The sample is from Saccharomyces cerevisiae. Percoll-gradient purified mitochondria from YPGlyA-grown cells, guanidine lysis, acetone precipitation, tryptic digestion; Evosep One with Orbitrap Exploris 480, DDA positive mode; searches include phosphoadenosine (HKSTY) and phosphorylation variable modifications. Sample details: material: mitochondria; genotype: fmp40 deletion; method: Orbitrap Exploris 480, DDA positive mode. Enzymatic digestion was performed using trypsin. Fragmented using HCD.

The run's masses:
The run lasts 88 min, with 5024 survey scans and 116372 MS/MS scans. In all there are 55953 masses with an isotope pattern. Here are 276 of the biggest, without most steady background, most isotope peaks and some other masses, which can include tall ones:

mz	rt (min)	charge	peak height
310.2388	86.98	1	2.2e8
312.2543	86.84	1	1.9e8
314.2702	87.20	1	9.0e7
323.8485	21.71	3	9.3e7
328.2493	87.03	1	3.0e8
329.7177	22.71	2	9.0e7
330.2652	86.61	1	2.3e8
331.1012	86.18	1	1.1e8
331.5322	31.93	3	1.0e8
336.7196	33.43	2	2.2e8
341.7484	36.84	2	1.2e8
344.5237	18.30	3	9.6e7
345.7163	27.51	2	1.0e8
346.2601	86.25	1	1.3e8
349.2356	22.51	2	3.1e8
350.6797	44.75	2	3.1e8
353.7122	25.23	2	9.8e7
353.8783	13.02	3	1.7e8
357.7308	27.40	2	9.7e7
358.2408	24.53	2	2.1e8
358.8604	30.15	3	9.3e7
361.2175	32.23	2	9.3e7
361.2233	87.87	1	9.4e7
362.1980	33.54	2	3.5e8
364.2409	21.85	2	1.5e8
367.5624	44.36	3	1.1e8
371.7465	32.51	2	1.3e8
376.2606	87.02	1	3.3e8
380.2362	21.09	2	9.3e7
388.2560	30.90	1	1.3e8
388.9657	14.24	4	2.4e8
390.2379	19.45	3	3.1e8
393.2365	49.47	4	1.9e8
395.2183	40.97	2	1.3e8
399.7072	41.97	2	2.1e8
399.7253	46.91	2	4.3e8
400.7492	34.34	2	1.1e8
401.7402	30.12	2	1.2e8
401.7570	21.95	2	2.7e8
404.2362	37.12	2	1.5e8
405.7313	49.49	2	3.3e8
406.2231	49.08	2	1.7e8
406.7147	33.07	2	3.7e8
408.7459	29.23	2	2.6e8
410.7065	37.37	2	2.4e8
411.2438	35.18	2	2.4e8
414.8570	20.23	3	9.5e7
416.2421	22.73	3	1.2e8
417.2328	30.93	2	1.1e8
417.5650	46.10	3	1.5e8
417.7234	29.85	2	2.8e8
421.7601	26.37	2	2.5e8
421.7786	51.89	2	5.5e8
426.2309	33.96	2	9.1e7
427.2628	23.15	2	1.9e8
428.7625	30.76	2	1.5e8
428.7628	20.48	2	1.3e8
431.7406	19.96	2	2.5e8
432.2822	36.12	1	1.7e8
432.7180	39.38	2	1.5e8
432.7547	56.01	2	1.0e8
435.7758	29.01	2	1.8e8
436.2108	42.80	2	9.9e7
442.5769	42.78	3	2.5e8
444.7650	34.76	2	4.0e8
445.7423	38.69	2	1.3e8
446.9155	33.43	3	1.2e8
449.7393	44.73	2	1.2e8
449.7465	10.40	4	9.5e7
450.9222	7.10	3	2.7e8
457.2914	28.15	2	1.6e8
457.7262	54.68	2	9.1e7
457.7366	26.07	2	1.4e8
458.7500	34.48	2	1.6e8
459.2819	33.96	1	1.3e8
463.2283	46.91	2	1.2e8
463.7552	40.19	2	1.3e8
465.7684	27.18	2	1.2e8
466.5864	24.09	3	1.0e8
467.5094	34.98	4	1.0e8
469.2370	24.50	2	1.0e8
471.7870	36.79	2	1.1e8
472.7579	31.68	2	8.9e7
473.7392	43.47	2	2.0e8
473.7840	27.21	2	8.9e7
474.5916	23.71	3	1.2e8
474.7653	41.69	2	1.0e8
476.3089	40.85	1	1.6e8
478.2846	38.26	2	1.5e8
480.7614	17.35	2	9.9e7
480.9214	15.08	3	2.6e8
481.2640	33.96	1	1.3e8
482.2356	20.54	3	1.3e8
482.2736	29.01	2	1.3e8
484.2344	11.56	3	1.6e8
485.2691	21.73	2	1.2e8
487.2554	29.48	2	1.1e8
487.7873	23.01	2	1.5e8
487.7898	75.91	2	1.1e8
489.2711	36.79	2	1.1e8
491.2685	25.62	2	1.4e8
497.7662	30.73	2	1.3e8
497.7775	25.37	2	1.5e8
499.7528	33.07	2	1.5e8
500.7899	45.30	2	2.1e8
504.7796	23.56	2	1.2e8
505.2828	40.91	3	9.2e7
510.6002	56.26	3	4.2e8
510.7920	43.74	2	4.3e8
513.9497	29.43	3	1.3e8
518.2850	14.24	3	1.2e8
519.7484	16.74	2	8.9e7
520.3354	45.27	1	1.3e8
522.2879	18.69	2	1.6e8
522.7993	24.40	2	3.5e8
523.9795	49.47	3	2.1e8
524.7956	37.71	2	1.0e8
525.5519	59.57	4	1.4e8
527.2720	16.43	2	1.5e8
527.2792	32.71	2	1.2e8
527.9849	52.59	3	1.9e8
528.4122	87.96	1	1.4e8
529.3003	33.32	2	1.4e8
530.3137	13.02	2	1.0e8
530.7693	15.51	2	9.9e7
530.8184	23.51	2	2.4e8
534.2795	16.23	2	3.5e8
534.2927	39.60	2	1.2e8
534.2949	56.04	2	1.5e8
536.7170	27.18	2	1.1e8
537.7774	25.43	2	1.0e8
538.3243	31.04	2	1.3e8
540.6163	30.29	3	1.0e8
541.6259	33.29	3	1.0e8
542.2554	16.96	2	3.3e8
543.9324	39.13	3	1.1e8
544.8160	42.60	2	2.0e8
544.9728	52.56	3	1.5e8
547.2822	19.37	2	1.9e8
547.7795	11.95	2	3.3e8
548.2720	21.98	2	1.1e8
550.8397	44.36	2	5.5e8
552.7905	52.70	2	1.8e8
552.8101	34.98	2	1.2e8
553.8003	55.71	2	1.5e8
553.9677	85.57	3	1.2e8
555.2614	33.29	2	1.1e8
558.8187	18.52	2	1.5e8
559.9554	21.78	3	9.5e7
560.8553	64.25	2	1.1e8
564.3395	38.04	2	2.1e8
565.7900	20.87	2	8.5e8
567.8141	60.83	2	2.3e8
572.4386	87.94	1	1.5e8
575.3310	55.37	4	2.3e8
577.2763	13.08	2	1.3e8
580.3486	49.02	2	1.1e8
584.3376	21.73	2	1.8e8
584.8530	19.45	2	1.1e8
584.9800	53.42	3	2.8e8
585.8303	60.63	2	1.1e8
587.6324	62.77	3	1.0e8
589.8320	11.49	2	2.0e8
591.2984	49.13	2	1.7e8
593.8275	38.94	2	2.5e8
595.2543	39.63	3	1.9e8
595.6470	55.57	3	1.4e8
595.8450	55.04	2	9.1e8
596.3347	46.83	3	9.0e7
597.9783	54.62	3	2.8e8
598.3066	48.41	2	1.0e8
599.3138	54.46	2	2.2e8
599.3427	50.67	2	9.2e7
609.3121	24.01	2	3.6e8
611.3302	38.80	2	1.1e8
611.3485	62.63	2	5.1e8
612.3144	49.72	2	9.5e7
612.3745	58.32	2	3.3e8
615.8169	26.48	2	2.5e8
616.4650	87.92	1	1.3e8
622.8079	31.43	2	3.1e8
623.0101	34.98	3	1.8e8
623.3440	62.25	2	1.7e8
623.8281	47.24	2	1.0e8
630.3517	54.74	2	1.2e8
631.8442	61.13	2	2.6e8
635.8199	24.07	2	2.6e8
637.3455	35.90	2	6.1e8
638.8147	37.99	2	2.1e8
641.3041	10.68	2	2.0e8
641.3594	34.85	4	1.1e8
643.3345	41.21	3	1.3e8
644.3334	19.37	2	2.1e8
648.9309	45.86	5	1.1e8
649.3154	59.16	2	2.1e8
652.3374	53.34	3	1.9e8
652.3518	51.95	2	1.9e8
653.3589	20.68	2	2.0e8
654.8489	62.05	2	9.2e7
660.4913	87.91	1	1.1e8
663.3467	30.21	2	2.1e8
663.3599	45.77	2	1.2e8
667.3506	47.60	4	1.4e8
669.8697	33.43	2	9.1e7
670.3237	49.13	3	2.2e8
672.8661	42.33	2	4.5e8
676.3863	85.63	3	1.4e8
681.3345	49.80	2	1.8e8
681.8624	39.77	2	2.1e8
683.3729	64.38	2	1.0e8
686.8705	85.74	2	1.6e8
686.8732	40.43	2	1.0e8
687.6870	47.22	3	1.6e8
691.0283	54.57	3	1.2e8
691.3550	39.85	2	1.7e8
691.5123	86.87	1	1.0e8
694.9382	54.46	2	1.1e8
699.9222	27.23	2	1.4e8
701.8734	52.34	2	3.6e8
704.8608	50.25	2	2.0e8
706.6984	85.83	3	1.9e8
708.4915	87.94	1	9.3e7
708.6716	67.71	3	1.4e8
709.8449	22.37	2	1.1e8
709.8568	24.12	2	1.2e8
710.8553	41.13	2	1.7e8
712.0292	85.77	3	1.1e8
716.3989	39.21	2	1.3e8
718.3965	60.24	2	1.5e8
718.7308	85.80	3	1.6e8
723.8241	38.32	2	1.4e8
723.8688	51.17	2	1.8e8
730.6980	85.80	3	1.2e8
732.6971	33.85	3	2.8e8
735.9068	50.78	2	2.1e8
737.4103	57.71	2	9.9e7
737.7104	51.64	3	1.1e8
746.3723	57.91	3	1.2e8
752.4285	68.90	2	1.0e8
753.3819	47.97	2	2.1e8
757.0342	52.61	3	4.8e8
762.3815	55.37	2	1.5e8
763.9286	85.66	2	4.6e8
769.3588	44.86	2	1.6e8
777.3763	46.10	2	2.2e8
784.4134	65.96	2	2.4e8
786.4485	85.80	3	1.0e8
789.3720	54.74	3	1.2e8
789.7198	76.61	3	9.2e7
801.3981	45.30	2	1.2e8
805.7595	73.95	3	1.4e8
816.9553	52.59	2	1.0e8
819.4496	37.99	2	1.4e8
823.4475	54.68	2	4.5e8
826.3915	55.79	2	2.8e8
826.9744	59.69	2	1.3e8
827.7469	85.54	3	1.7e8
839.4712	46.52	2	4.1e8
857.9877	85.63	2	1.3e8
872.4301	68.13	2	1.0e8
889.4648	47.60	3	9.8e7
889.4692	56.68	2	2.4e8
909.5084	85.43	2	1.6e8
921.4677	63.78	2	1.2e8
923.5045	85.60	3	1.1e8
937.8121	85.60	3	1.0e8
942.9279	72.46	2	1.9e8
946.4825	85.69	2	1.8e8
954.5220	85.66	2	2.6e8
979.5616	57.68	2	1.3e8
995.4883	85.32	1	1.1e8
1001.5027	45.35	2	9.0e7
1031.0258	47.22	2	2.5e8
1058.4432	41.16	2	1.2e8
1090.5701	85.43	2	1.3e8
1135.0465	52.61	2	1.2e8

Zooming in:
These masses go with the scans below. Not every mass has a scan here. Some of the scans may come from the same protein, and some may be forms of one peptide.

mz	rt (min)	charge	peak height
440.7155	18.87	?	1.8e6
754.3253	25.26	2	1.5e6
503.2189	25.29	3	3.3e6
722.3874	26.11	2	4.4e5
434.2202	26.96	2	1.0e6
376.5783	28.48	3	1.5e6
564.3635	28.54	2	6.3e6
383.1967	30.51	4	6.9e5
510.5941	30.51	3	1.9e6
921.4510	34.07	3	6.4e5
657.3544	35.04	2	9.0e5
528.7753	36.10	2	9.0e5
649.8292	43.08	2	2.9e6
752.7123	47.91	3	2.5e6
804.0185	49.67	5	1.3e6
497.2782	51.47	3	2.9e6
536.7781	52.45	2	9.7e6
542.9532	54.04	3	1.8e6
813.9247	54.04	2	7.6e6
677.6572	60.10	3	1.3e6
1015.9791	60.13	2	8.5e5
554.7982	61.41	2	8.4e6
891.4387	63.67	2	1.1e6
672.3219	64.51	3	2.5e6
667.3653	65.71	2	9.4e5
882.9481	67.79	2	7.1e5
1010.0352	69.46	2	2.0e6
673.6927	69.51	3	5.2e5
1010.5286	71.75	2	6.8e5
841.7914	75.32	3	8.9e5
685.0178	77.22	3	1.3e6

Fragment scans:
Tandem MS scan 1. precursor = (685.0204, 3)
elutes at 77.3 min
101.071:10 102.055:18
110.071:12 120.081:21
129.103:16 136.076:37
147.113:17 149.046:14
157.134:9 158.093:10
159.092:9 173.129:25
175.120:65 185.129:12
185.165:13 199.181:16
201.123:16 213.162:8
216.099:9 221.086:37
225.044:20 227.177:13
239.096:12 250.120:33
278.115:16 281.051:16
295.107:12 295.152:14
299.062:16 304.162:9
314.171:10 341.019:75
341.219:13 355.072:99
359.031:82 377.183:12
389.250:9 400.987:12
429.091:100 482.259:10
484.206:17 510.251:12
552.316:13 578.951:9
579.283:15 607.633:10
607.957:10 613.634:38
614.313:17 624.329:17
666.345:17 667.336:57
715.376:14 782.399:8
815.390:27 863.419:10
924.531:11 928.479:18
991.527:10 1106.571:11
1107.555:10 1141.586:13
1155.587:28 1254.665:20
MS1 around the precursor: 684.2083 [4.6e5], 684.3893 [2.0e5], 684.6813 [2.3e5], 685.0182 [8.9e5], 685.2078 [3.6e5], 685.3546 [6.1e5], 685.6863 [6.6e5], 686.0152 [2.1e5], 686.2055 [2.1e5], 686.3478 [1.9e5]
Call: NYVLSQLEDYLYYNKK (confidence 0.90)
Protein: Mitochondrial escape protein 2 (YME2, P32843)
Peak identities: 147.113 y1 +K, 389.250 y3 +NK, 552.316 y4 +Y, 715.376 y5 +Y, 991.527 y7 +YL, 782.399 y12^2, 278.115 b2 +NY, 377.183 b3 +V, 129.103 y1-H2O, 250.120 a2, 101.071 immonium Q, 102.055 immonium E, 136.076 immonium Y

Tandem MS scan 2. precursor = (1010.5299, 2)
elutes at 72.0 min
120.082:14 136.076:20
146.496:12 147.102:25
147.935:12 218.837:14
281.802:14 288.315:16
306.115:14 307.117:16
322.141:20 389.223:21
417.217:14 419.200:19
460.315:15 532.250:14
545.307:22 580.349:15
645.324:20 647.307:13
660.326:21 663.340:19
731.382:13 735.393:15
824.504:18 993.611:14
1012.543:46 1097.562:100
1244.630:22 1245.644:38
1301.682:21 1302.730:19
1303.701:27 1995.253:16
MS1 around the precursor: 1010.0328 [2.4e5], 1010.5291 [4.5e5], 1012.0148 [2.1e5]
Call: YGTIIDIFPPTAAN[Deamidated]NNVAK (confidence 0.85)
Protein: Mitochondrial escape protein 2 (YME2, P32843)
Peak identities: 545.307 y5, 660.326 y6 +N[Deamidated], 731.382 y7 +A, 1097.562 y11, 1244.630 y12 +F, 322.141 b3 +YGT, 663.340 b6 +IID, 417.217 b4-H2O, 645.324 b6-H2O, 120.082 immonium F, 136.076 immonium Y

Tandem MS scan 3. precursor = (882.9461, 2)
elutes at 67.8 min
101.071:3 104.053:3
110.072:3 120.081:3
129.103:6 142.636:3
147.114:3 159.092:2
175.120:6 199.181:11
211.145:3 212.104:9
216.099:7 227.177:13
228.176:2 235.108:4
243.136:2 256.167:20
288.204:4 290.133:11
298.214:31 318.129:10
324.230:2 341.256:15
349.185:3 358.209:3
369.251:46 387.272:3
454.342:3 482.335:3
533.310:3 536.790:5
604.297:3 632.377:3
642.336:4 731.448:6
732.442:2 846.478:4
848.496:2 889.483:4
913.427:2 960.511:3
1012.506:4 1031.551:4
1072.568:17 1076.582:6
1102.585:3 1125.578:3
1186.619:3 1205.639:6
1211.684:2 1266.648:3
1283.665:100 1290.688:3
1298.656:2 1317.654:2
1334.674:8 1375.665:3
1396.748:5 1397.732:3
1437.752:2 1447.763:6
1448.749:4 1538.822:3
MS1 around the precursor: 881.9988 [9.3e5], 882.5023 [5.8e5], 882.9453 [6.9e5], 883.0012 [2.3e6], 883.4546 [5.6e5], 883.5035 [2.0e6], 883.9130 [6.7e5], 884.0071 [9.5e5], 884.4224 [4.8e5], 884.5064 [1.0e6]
Call: MWLEENNNTFVVIR (confidence 0.99)
Protein: Mitochondrial escape protein 2 (YME2, P32843)
Peak identities: 175.120 y1 +R, 288.204 y2 +I, 387.272 y3 +V, 848.496 y7, 1076.582 y9 +NN, 1205.639 y10 +E, 1334.674 y11 +E, 1447.763 y12 +L, 318.129 b2 +MW, 1317.654 y11-NH3, 290.133 a2, 104.053 immonium M, 120.081 immonium F, 159.092 immonium W

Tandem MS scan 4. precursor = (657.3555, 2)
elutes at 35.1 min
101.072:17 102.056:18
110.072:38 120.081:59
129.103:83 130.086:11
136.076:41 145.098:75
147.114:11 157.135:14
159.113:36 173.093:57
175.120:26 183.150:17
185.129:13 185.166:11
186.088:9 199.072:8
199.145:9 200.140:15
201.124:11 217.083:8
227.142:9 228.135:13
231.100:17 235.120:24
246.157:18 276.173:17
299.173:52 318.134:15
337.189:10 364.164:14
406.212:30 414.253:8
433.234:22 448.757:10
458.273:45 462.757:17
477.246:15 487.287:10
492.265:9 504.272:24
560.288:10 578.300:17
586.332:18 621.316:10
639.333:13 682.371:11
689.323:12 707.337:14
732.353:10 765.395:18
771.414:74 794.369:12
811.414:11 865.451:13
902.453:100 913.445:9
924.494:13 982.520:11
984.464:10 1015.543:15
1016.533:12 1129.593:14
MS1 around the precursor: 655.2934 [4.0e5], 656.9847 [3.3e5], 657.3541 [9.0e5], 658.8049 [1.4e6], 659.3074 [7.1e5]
Call: LANLMNAQPSVR (confidence 0.99)
Protein: Mitochondrial escape protein 2 (YME2, P32843)
Peak identities: 175.120 y1 +R, 458.273 y4 +PSV, 586.332 y5 +Q, 771.414 y7 +NA, 902.453 y8 +M, 1015.543 y9 +L, 1129.593 y10 +N, 185.129 b2 +LA, 299.173 b3 +N, 639.333 b6-H2O, 157.135 a2, 101.072 immonium Q

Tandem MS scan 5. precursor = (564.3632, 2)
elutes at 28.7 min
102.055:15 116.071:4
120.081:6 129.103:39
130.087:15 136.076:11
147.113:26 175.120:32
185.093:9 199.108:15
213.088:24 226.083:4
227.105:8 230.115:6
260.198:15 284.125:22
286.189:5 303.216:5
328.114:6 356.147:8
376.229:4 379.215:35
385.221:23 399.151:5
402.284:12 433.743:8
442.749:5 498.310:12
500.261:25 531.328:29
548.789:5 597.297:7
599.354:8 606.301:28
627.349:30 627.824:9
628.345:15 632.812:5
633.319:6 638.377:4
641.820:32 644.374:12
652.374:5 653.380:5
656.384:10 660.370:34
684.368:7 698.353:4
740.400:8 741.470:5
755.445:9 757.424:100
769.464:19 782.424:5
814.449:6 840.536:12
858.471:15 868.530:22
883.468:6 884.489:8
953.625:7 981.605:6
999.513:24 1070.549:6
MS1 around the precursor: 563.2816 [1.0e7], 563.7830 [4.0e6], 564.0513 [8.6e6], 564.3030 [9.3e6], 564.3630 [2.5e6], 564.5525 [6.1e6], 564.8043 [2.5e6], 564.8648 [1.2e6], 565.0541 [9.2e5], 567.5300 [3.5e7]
Call: RLPSTTIVIK (confidence 0.90)
Protein: Mitochondrial escape protein 2 (YME2, P32843)
Peak identities: 147.113 y1 +K, 260.198 y2 +I, 656.384 b6, 769.464 b7 +I, 868.530 b8 +V, 981.605 b9 +I, 129.103 y1-H2O, 130.087 y1-NH3, 840.536 y8-H2O, 376.229 b7-H2O^2, 741.470 a7, 953.625 a9

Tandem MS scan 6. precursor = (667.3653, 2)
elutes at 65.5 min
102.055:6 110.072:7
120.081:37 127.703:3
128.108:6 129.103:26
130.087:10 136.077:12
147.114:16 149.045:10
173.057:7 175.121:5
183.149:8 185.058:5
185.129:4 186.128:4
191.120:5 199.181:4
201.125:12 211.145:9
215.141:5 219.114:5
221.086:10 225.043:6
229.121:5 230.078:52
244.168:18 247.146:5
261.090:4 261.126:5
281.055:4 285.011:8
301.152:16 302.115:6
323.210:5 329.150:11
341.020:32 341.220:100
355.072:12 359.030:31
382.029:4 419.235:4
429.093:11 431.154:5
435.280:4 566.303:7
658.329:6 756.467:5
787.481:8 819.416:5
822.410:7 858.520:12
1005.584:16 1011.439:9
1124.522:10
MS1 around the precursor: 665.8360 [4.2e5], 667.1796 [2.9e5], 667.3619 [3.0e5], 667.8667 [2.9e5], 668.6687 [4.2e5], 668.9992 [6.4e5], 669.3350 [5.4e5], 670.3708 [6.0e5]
Call: DGGVFATFVVPPK (confidence 0.99)
Protein: Mitochondrial escape protein 2 (YME2, P32843)
Peak identities: 147.114 y1 +K, 244.168 y2 +P, 341.220 y3 +P, 787.481 y7, 858.520 y8 +A, 1005.584 y9 +F, 173.057 b2 +DG, 230.078 b3 +G, 329.150 b4 +V, 129.103 y1-H2O, 130.087 y1-NH3, 323.210 y3-H2O, 301.152 a4, 191.120 FA-CO internal, 219.114 FA internal, 247.146 VF internal, 419.235 VFAT internal, 120.081 immonium F

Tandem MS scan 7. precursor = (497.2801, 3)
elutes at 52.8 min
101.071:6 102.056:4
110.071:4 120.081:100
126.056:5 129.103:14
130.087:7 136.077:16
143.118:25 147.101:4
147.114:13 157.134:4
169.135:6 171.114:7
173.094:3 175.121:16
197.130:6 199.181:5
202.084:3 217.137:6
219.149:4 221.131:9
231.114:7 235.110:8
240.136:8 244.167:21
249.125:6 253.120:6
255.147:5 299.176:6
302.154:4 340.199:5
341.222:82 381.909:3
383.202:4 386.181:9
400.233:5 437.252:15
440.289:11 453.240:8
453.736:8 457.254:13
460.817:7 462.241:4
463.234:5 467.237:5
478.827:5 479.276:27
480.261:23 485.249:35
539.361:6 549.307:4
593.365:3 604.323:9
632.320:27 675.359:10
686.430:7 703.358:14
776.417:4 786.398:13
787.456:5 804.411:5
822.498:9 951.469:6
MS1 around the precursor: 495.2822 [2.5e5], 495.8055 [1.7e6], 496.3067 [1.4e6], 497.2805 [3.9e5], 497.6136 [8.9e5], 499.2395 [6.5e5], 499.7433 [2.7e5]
Compared with scan 6, the neutral mass is about 156.10 Da heavier. Recurring here: scan 6's y1, y2 and y3. Shifted by that mass: that scan's b3 to 386.181 (b4 here), b4 to 485.249 (b5 here).
Call: RDGGVFATFVVPPK (confidence 0.99)
Protein: Mitochondrial escape protein 2 (YME2, P32843)
Peak identities: 147.114 y1 +K, 244.167 y2 +P, 341.222 y3 +P, 171.114 y3^2, 440.289 y4 +V, 539.361 y5 +V, 686.430 y6 +F, 386.181 b4, 485.249 b5 +V, 632.320 b6 +F, 703.358 b7 +A, 804.411 b8 +T, 951.469 b9 +F, 129.103 y1-H2O, 130.087 y1-NH3, 467.237 b5-H2O, 786.398 b8-H2O, 457.254 a5, 604.323 a6, 675.359 a7, 169.135 VP-CO internal, 173.094 AT internal, 197.130 VP internal, 221.131 TF-CO internal, 231.114 TF-H2O internal, 249.125 TF internal, 120.081 immonium F

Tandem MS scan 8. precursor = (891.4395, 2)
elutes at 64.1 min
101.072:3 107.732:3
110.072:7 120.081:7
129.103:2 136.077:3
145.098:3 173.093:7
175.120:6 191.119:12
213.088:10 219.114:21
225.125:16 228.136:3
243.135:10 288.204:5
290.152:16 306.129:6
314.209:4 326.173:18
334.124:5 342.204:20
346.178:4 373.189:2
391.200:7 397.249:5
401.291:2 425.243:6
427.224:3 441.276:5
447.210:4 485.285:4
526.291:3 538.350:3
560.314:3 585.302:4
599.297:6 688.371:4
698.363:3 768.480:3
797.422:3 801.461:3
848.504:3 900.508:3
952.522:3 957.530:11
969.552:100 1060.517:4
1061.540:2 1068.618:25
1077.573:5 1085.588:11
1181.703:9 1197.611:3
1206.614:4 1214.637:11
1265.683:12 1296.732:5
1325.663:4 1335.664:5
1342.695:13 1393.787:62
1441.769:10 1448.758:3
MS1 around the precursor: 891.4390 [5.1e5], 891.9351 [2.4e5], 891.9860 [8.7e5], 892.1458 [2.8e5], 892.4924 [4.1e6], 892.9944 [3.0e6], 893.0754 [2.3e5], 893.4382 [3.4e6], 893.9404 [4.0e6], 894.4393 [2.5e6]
Call: M[Oxidation]WLEENN[Deamidated]NTFVVIR (confidence 0.40); or M[Oxidation]WLEEN[Deamidated]NNTFVVIR (confidence 0.30)
Protein: Mitochondrial escape protein 2 (YME2, P32843), if the peptide is right
Peak identities, taking the likeliest candidate: 175.120 y1 +R, 288.204 y2 +I, 848.504 y7, 1077.573 y9 +NN[Deamidated], 1206.614 y10 +E, 1335.664 y11 +E, 1448.758 y12 +L, 334.124 b2 +M[Oxidation]W, 447.210 b3 +L, 306.129 a2, 120.081 immonium F

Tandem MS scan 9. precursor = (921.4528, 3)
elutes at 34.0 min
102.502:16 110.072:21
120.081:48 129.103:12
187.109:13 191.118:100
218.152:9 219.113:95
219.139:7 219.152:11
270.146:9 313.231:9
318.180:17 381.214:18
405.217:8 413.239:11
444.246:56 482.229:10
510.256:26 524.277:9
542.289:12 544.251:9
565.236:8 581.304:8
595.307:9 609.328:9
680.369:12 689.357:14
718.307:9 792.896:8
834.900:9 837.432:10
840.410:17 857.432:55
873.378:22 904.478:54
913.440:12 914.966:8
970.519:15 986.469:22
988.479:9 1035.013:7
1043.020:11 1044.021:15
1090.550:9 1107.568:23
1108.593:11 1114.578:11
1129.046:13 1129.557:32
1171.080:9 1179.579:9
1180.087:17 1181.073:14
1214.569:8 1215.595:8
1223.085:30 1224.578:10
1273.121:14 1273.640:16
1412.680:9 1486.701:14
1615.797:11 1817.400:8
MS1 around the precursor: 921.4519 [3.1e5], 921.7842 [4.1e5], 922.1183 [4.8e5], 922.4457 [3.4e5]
Call: AFVSTGDGTVNVKEEDYLQQHPEAK (confidence 0.90)
Protein: Mitochondrial escape protein 2 (YME2, P32843)
Peak identities: 218.152 y2 +AK, 444.246 y4 +PE, 581.304 y5 +H, 837.432 y7 +QQ, 1486.701 y12, 857.432 y14^2 +VK, 1043.020 y18^2, 1129.046 y20^2 +GD, 1179.579 y21^2 +T, 1223.085 y22^2 +S, 219.113 b2 +AF, 318.180 b3 +V, 405.217 b4 +S, 129.103 y1-H2O, 1214.569 y22-NH3^2, 191.118 a2, 187.109 VS internal, 110.072 immonium H, 120.081 immonium F, 1129.557 y20^2 isotope, 1180.087 y21^2 isotope

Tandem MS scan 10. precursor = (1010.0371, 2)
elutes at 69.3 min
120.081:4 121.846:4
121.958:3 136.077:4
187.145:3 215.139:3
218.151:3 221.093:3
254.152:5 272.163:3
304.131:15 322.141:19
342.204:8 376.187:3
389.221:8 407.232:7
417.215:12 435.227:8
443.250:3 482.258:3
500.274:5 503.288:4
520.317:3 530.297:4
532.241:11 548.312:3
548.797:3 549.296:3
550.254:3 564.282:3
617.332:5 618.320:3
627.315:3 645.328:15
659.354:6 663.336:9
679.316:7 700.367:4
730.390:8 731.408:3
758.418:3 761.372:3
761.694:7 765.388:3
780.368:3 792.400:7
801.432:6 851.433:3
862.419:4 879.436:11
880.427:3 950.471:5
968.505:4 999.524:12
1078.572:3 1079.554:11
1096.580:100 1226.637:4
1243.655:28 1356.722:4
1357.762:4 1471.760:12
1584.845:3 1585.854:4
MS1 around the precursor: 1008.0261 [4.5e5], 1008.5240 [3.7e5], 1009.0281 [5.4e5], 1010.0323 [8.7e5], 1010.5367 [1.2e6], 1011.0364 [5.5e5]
Against scan 2, this peptide measures about 0.99 Da lighter. Shared peaks include scan 2's b3 and b6. Shifted by that mass: scan 2's y6 to 659.354, y7 to 730.390, y11 to 1096.580, y12 to 1243.655.
Call: YGTIIDIFPPTAANNNVAK (confidence 0.99)
Protein: Mitochondrial escape protein 2 (YME2, P32843)
Peak identities: 218.151 y2 +AK, 659.354 y6, 730.390 y7 +A, 801.432 y8 +A, 999.524 y10 +PT, 500.274 y10^2, 1096.580 y11 +P, 548.797 y11^2, 1243.655 y12 +F, 1356.722 y13 +I, 1471.760 y14 +D, 1584.845 y15 +I, 221.093 b2 +YG, 322.141 b3 +T, 435.227 b4 +I, 548.312 b5 +I, 663.336 b6 +D, 1078.572 y11-H2O, 1079.554 y11-NH3, 1226.637 y12-NH3, 304.131 b3-H2O, 417.215 b4-H2O, 530.297 b5-H2O, 645.328 b6-H2O, 758.418 b7-H2O, 407.232 a4, 520.317 a5, 187.145 TI-CO internal, 215.139 TI internal, 254.152 GTI-H2O internal, 272.163 GTI internal, 342.204 IID internal, 376.187 DIF internal, 443.250 TIID internal, 120.081 immonium F, 136.077 immonium Y, 549.296 y11^2 isotope, 1585.854 y15 isotope

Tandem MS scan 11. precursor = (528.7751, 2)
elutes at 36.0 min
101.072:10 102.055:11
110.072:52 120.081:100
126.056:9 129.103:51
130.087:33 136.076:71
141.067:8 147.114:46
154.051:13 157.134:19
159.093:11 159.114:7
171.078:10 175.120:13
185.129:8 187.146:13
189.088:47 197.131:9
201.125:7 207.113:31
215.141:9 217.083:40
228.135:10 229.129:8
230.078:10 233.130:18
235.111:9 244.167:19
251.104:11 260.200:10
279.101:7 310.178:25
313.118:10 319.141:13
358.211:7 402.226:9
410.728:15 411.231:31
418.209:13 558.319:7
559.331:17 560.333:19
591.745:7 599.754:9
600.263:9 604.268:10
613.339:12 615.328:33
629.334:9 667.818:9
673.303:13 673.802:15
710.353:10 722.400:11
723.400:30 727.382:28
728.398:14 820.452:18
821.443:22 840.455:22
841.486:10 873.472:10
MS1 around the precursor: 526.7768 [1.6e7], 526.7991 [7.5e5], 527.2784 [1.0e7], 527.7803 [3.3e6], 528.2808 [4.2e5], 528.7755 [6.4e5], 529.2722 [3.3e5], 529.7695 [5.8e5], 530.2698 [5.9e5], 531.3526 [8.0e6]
Call: SEINGFVYK (confidence 0.99)
Protein: Mitochondrial escape protein 2 (YME2, P32843)
Peak identities: 147.114 y1 +K, 310.178 y2 +Y, 613.339 y5 +GFV, 727.382 y6 +N, 217.083 b2 +SE, 129.103 y1-H2O, 130.087 y1-NH3, 710.353 y6-NH3, 189.088 a2, 319.141 NGF internal, 418.209 NGFV internal, 102.055 immonium E, 120.081 immonium F, 136.076 immonium Y

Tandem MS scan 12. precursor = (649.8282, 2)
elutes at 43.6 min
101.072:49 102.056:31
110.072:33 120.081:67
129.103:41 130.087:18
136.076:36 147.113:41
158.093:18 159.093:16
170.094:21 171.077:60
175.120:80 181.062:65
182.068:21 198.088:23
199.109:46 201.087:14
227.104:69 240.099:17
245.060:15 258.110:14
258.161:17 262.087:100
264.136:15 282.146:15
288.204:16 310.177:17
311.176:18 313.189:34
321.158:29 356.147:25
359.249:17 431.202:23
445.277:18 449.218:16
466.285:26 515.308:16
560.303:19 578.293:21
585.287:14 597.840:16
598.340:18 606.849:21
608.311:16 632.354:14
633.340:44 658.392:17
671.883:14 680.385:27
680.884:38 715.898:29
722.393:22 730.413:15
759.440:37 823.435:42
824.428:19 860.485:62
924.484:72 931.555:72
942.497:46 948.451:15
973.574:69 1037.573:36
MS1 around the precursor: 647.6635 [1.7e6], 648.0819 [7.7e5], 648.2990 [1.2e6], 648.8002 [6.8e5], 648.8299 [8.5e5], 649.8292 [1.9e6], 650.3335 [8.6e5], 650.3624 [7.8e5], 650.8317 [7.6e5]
Call: NM[Oxidation]LTTSLM[Oxidation]SIR (confidence 0.99)
Protein: Mitochondrial escape protein 2 (YME2, P32843)
Peak identities: 175.120 y1 +R, 288.204 y2 +I, 722.393 y6, 823.435 y7 +T, 924.484 y8 +T, 1037.573 y9 +L, 262.087 b2 +NM[Oxidation], 158.093 y1-NH3, 658.392 y6-CH4SO, 759.440 y7-CH4SO, 860.485 y8-CH4SO, 973.574 y9-CH4SO, 198.088 b2-CH4SO, 245.060 b2-NH3

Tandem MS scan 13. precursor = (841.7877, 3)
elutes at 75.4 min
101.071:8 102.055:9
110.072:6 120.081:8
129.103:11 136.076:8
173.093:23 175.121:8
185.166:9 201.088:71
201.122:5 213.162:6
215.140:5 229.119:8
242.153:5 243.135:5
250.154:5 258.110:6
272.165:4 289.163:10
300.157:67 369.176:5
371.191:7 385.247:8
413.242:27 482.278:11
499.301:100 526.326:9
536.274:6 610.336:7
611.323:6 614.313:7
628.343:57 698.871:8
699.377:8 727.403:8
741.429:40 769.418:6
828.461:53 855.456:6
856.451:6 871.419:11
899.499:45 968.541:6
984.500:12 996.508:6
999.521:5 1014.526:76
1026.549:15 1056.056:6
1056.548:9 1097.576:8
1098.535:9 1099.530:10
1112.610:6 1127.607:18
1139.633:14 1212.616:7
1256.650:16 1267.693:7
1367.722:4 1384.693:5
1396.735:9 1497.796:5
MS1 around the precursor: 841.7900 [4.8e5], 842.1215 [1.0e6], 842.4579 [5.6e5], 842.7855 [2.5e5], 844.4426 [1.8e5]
Call: AEVILNEKELQEIDASLEPLGGR (confidence 0.99)
Protein: Mitochondrial escape protein 2 (YME2, P32843)
Peak identities: 175.121 y1 +R, 289.163 y3 +GG, 499.301 y5 +PL, 250.154 y5^2, 628.343 y6 +E, 741.429 y7 +L, 828.461 y8 +S, 899.499 y9 +A, 1014.526 y10 +D, 1127.607 y11 +I, 1256.650 y12 +E, 1497.796 y14 +LQ, 999.521 y18^2, 1056.056 y19^2 +L, 201.088 b2 +AE, 300.157 b3 +V, 413.242 b4 +I, 526.326 b5 +L, 769.418 b7 +NE, 1026.549 b9 +KE, 1139.633 b10 +L, 1267.693 b11 +Q, 1396.735 b12 +E, 698.871 b12^2, 482.278 y5-NH3, 610.336 y6-H2O, 611.323 y6-NH3, 996.508 y10-H2O, 173.093 a2, 272.165 a3, 385.247 a4, 185.166 VI-CO internal, 201.122 SL internal, 213.162 VI internal, 215.140 EL-CO internal, 229.119 EV internal, 242.153 LQ internal, 243.135 EL internal, 258.110 QE internal, 371.191 ELQ internal, 101.071 immonium Q, 102.055 immonium E, 699.377 b12^2 isotope

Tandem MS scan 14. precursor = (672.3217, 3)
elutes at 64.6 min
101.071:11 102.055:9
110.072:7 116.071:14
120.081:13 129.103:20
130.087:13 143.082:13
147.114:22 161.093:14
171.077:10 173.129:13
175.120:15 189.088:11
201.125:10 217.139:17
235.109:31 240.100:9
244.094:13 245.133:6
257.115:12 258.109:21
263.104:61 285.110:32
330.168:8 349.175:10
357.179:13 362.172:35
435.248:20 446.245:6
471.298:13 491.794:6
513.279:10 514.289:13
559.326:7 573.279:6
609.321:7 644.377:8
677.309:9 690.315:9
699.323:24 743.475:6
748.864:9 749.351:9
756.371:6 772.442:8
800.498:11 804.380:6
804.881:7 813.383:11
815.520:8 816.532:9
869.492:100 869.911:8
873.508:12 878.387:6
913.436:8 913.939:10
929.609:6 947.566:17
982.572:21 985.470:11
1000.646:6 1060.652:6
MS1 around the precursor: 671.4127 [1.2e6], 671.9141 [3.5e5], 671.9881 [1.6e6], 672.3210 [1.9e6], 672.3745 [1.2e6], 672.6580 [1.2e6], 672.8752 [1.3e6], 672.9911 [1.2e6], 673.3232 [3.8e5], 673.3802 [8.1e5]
Call: MIEQASEQITQM[Oxidation]FLSDK (confidence 0.90)
Protein: Mitochondrial escape protein 2 (YME2, P32843)
Peak identities: 147.114 y1 +K, 349.175 y3 +SD, 609.321 y5 +FL, 756.371 y6 +M[Oxidation], 985.470 y8 +TQ, 245.133 b2 +MI, 573.279 b5 +EQA, 129.103 y1-H2O, 130.087 y1-NH3, 748.864 y13-NH3^2, 217.139 a2, 101.071 immonium Q, 102.055 immonium E, 120.081 immonium F

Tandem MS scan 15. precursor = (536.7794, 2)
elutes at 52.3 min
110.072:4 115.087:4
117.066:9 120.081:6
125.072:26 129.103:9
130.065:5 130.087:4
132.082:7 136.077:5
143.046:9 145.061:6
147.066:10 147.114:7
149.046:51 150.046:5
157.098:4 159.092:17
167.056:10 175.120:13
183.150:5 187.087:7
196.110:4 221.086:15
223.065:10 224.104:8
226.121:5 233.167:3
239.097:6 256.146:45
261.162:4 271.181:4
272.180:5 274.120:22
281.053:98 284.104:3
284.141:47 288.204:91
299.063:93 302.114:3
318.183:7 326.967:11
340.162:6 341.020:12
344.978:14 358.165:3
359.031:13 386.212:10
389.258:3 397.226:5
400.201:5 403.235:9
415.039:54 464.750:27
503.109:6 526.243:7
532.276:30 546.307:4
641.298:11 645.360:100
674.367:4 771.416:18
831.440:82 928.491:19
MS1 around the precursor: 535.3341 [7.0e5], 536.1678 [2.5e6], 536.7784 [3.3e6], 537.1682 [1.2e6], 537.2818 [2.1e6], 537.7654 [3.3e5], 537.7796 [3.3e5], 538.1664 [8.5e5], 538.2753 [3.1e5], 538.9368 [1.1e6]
Call: GSPWIEDLR (confidence 0.99)
Protein: Mitochondrial escape protein 2 (YME2, P32843)
Peak identities: 175.120 y1 +R, 288.204 y2 +L, 403.235 y3 +D, 532.276 y4 +E, 645.360 y5 +I, 831.440 y6 +W, 928.491 y7 +P, 464.750 y7^2, 145.061 b2 +GS, 271.181 y2-NH3, 224.104 b3-H2O, 117.066 a2, 358.165 IED internal, 397.226 PWI internal, 641.298 PWIED internal, 159.092 immonium W

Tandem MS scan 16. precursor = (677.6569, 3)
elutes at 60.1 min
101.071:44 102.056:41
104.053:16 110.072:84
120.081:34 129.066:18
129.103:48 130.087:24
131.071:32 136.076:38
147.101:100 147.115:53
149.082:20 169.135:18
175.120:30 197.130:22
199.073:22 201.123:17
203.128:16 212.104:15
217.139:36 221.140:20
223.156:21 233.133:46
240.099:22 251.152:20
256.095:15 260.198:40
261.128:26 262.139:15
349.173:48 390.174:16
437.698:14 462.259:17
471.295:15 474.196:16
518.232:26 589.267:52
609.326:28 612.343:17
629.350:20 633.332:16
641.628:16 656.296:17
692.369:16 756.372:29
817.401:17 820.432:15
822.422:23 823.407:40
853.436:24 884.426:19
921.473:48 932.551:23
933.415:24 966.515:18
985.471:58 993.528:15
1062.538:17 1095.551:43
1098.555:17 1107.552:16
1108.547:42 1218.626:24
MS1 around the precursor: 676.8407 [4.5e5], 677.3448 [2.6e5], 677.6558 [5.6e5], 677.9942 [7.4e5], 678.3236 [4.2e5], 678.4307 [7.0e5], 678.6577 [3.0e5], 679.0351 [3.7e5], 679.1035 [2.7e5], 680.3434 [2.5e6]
Against scan 14, the neutral mass is about 16.01 Da heavier. Shared peaks include scan 14's y1, y3, y5, y6 and y8.
Call: M[Oxidation]IEQASEQITQM[Oxidation]FLSDK (confidence 0.99)
Protein: Mitochondrial escape protein 2 (YME2, P32843)
Peak identities: 147.115 y1 +K, 262.139 y2 +D, 349.173 y3 +S, 462.259 y4 +L, 609.326 y5 +F, 756.372 y6 +M[Oxidation], 884.426 y7 +Q, 985.471 y8 +T, 1098.555 y9 +I, 261.128 b2 +M[Oxidation]I, 390.174 b3 +E, 518.232 b4 +Q, 589.267 b5 +A, 933.415 b8 +SEQ, 129.103 y1-H2O, 130.087 y1-NH3, 692.369 y6-CH4SO, 921.473 y8-CH4SO, 197.130 b2-CH4SO, 233.133 a2, 101.071 immonium Q, 102.056 immonium E, 104.053 immonium M, 120.081 immonium F

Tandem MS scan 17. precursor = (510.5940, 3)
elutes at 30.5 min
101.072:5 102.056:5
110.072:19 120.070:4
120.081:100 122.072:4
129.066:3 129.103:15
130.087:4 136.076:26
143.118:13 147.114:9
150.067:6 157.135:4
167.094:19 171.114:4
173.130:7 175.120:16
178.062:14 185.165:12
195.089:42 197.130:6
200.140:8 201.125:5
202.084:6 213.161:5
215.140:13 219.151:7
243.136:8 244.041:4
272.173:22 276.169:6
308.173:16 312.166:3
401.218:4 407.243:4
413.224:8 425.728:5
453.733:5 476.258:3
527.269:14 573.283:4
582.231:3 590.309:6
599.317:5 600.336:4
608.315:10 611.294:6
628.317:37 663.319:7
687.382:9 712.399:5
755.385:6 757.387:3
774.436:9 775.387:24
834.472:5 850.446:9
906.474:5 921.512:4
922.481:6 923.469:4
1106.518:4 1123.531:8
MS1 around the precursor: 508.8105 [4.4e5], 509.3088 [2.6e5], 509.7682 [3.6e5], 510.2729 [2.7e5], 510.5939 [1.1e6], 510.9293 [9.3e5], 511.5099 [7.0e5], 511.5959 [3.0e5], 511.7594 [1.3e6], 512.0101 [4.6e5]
Call: GHLVSNFFTNHTR (confidence 0.99)
Protein: Mitochondrial escape protein 2 (YME2, P32843)
Peak identities: 175.120 y1 +R, 276.169 y2 +T, 413.224 y3 +H, 527.269 y4 +N, 628.317 y5 +T, 775.387 y6 +F, 1123.531 y9 +SNF, 195.089 b2 +GH, 308.173 b3 +L, 407.243 b4 +V, 608.315 b6 +SN, 755.385 b7 +F, 611.294 y5-NH3, 476.258 b5-H2O, 590.309 b6-H2O, 167.094 a2, 185.165 LV-CO internal, 202.084 SN internal, 213.161 LV internal, 110.072 immonium H, 120.081 immonium F

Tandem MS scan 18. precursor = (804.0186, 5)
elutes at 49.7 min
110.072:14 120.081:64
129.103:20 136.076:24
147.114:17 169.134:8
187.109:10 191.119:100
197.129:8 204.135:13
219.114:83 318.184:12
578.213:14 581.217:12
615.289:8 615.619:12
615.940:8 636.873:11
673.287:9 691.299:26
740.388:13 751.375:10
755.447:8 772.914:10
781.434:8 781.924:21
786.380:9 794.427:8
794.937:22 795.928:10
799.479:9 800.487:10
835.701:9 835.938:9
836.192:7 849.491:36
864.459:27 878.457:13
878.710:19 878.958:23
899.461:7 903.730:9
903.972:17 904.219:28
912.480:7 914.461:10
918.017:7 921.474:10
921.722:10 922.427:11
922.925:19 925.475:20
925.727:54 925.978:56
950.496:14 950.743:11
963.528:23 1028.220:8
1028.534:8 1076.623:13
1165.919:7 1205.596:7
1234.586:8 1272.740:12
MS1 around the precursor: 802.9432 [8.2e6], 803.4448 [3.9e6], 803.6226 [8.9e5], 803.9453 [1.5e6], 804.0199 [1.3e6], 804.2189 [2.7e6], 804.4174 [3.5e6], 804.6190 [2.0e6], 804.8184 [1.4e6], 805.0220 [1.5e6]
Call: AFVSTGDGTVNVKEEDYLQQHPEAKPVIVIDRFEGK (confidence 0.90)
Protein: Mitochondrial escape protein 2 (YME2, P32843)
Peak identities: 147.114 y1 +K, 204.135 y2 +G, 751.375 y6, 864.459 y7 +I, 963.528 y8 +V, 1076.623 y9 +I, 1272.740 y11 +PV, 636.873 y11^2, 849.491 y15^2, 918.017 y16^2 +H, 219.114 b2 +AF, 318.184 b3 +V, 129.103 y1-H2O, 187.109 y2-NH3, 191.119 a2, 169.134 PV-CO internal, 197.129 PV internal, 110.072 immonium H, 120.081 immonium F, 136.076 immonium Y

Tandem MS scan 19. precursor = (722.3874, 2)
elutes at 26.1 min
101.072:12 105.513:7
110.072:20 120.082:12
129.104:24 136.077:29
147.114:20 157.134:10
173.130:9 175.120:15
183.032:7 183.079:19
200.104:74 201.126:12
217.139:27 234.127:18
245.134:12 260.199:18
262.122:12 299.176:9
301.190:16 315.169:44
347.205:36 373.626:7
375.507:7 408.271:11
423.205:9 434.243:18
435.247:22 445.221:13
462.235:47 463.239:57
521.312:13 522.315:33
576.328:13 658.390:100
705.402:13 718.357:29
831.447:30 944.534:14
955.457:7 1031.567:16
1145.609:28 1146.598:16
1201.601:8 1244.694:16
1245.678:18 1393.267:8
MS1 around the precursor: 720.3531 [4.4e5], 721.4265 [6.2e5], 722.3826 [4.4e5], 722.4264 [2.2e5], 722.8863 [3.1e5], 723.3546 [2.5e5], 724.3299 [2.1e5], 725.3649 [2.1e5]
Call: AQVNSLIQQN[Deamidated]TAR (confidence 0.98)
Protein: Mitochondrial escape protein 2 (YME2, P32843)
Peak identities: 175.120 y1 +R, 347.205 y3 +TA, 462.235 y4 +N[Deamidated], 718.357 y6 +QQ, 831.447 y7 +I, 944.534 y8 +L, 1031.567 y9 +S, 1145.609 y10 +N, 1244.694 y11 +V, 200.104 b2 +AQ, 299.176 b3 +V, 183.079 b2-NH3, 315.169 NSL internal, 101.072 immonium Q

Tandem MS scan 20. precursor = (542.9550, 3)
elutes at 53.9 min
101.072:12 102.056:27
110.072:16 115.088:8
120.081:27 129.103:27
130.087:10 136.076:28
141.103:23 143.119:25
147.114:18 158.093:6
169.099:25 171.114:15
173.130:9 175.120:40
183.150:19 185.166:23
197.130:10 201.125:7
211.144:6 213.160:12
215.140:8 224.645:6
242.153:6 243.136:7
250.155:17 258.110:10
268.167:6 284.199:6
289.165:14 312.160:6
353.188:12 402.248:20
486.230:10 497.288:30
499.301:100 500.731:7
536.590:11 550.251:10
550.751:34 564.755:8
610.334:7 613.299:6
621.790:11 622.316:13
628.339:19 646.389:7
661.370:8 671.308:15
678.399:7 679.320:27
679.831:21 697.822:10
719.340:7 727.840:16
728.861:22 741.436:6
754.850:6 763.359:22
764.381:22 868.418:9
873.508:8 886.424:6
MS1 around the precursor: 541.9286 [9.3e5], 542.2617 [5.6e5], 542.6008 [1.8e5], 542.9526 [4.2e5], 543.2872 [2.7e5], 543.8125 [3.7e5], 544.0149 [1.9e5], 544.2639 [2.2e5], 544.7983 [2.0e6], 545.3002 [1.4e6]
Against scan 13, this peptide measures about 896.50 Da lighter. The peaks in common include scan 13's y1, y3, y5, y5^2, y6 and y7. Moved by the same mass: scan 13's b10 to 243.136 (b2 here).
Call: ELQEIDASLEPLGGR (confidence 0.90)
Protein: Mitochondrial escape protein 2 (YME2, P32843)
Peak identities: 175.120 y1 +R, 289.165 y3 +GG, 402.248 y4 +L, 499.301 y5 +P, 250.155 y5^2, 628.339 y6 +E, 741.436 y7 +L, 243.136 b2 +EL, 886.424 b8, 158.093 y1-NH3, 610.334 y6-H2O, 353.188 b3-H2O, 868.418 b8-H2O, 102.056 a1, 215.140 a2, 268.167 PLG internal, 101.072 immonium Q

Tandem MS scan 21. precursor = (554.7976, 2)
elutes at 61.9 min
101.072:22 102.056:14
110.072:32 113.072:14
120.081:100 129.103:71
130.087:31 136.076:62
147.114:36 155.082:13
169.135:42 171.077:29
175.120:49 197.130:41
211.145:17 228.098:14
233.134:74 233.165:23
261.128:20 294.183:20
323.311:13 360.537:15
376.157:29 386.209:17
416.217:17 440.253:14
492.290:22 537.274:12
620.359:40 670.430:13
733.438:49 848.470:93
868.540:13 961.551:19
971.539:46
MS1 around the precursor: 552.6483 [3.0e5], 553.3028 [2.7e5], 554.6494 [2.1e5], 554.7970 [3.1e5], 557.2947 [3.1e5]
Call: M[Oxidation]LDLQAFVR (confidence 0.99)
Protein: Mitochondrial escape protein 2 (YME2, P32843)
Peak identities: 175.120 y1 +R, 492.290 y4 +AFV, 620.359 y5 +Q, 733.438 y6 +L, 848.470 y7 +D, 961.551 y8 +L, 261.128 b2 +M[Oxidation]L, 376.157 b3 +D, 416.217 y7-NH3^2, 197.130 b2-CH4SO, 233.134 a2, 101.072 immonium Q, 120.081 immonium F

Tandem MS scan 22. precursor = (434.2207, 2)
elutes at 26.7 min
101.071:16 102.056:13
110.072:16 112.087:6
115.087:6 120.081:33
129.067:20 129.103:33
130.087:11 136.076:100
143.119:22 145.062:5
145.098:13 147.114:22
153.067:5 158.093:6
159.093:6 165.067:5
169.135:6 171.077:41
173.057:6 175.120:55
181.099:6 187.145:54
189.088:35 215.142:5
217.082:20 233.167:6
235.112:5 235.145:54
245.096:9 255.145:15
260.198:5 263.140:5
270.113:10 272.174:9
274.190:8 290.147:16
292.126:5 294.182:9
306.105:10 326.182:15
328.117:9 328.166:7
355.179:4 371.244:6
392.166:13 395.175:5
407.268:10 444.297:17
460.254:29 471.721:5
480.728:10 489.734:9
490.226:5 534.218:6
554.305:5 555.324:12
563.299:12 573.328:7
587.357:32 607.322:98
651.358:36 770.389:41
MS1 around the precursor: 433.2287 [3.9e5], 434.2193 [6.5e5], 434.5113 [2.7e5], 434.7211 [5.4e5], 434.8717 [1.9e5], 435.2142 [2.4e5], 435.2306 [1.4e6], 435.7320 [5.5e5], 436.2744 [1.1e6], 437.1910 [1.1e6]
Call: TDPM[Oxidation]FLK (confidence 0.99)
Protein: Mitochondrial escape protein 2 (YME2, P32843)
Peak identities: 147.114 y1 +K, 260.198 y2 +L, 407.268 y3 +F, 554.305 y4 +M[Oxidation], 651.358 y5 +P, 326.182 y5^2, 217.082 b2 +TD, 129.103 y1-H2O, 130.087 y1-NH3, 587.357 y5-CH4SO, 294.182 y5-CH4SO^2, 189.088 a2, 120.081 immonium F

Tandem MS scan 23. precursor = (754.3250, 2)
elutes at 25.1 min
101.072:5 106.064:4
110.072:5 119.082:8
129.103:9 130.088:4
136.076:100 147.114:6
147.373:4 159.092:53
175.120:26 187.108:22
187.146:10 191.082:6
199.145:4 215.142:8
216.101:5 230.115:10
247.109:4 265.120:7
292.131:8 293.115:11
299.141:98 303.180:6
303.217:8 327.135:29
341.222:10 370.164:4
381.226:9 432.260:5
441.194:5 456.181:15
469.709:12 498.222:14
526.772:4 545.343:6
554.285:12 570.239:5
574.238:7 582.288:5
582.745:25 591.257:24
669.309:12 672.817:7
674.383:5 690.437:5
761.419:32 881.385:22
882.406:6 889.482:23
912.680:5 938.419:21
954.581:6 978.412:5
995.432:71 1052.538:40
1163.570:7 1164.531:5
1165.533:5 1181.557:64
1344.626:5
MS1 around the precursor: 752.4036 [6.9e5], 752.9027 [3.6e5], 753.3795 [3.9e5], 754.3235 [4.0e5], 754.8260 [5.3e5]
Call: YYWGGPDDNHQR (confidence 0.99)
Protein: Mitochondrial escape protein 2 (YME2, P32843)
Peak identities: 175.120 y1 +R, 303.180 y2 +Q, 554.285 y4 +NH, 669.309 y5 +D, 881.385 y7 +PD, 441.194 y7^2, 938.419 y8 +G, 469.709 y8^2, 995.432 y9 +G, 498.222 y9^2, 591.257 y10^2 +W, 327.135 b2 +YY, 570.239 b4 +WG, 978.412 y9-NH3, 582.745 y10-NH3^2, 299.141 a2, 101.072 immonium Q, 110.072 immonium H, 136.076 immonium Y, 159.092 immonium W

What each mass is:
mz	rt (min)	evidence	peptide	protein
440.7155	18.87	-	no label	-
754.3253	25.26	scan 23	YYWGGPDDNHQR	YME2
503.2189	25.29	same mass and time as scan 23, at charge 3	YYWGGPDDNHQR	YME2
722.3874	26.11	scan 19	AQVNSLIQQN[Deamidated]TAR	YME2
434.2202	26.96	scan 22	TDPM[Oxidation]FLK	YME2
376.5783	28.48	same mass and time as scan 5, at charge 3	RLPSTTIVIK	YME2
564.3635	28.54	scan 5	RLPSTTIVIK	YME2
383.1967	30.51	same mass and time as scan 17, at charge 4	GHLVSNFFTNHTR	YME2
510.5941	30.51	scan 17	GHLVSNFFTNHTR	YME2
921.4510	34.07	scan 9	AFVSTGDGTVNVKEEDYLQQHPEAK	YME2
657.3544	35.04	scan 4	LANLMNAQPSVR	YME2
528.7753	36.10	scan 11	SEINGFVYK	YME2
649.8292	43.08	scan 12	NM[Oxidation]LTTSLM[Oxidation]SIR	YME2
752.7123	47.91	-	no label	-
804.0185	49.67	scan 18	AFVSTGDGTVNVKEEDYLQQHPEAKPVIVIDRFEGK	YME2
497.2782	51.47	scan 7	RDGGVFATFVVPPK	YME2
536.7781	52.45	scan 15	GSPWIEDLR	YME2
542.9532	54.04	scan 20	ELQEIDASLEPLGGR	YME2
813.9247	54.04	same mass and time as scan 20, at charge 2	ELQEIDASLEPLGGR	YME2
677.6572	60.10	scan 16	M[Oxidation]IEQASEQITQM[Oxidation]FLSDK	YME2
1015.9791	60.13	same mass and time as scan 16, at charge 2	M[Oxidation]IEQASEQITQM[Oxidation]FLSDK	YME2
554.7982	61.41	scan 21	M[Oxidation]LDLQAFVR	YME2
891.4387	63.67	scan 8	M[Oxidation]WLEENN[Deamidated]NTFVVIR (only a guess)	YME2, if the peptide is right
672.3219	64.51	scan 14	MIEQASEQITQM[Oxidation]FLSDK	YME2
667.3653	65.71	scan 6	DGGVFATFVVPPK	YME2
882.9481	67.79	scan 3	MWLEENNNTFVVIR	YME2
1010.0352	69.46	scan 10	YGTIIDIFPPTAANNNVAK	YME2
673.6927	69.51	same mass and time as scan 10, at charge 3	YGTIIDIFPPTAANNNVAK	YME2
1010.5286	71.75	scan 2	YGTIIDIFPPTAAN[Deamidated]NNVAK	YME2
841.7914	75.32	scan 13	AEVILNEKELQEIDASLEPLGGR	YME2
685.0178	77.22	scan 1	NYVLSQLEDYLYYNKK	YME2

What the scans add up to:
- Scans 1, 2, 3, 4, 5, 6, 7, 9, 10, 11, 12, 13, 14, 15, 16, 17, 18, 19, 20, 21, 22 and 23: 20 peptides of Mitochondrial escape protein 2 (YME2, P32843). These scans cover residues 32-43, 136-149, 153-165, 185-203, 221-239, 275-287, 346-357, 373-386, 421-427, 473-483, 492-536, 590-605, 637-668 and 683-699 of its 850 residues. Scan 8 may belong here too.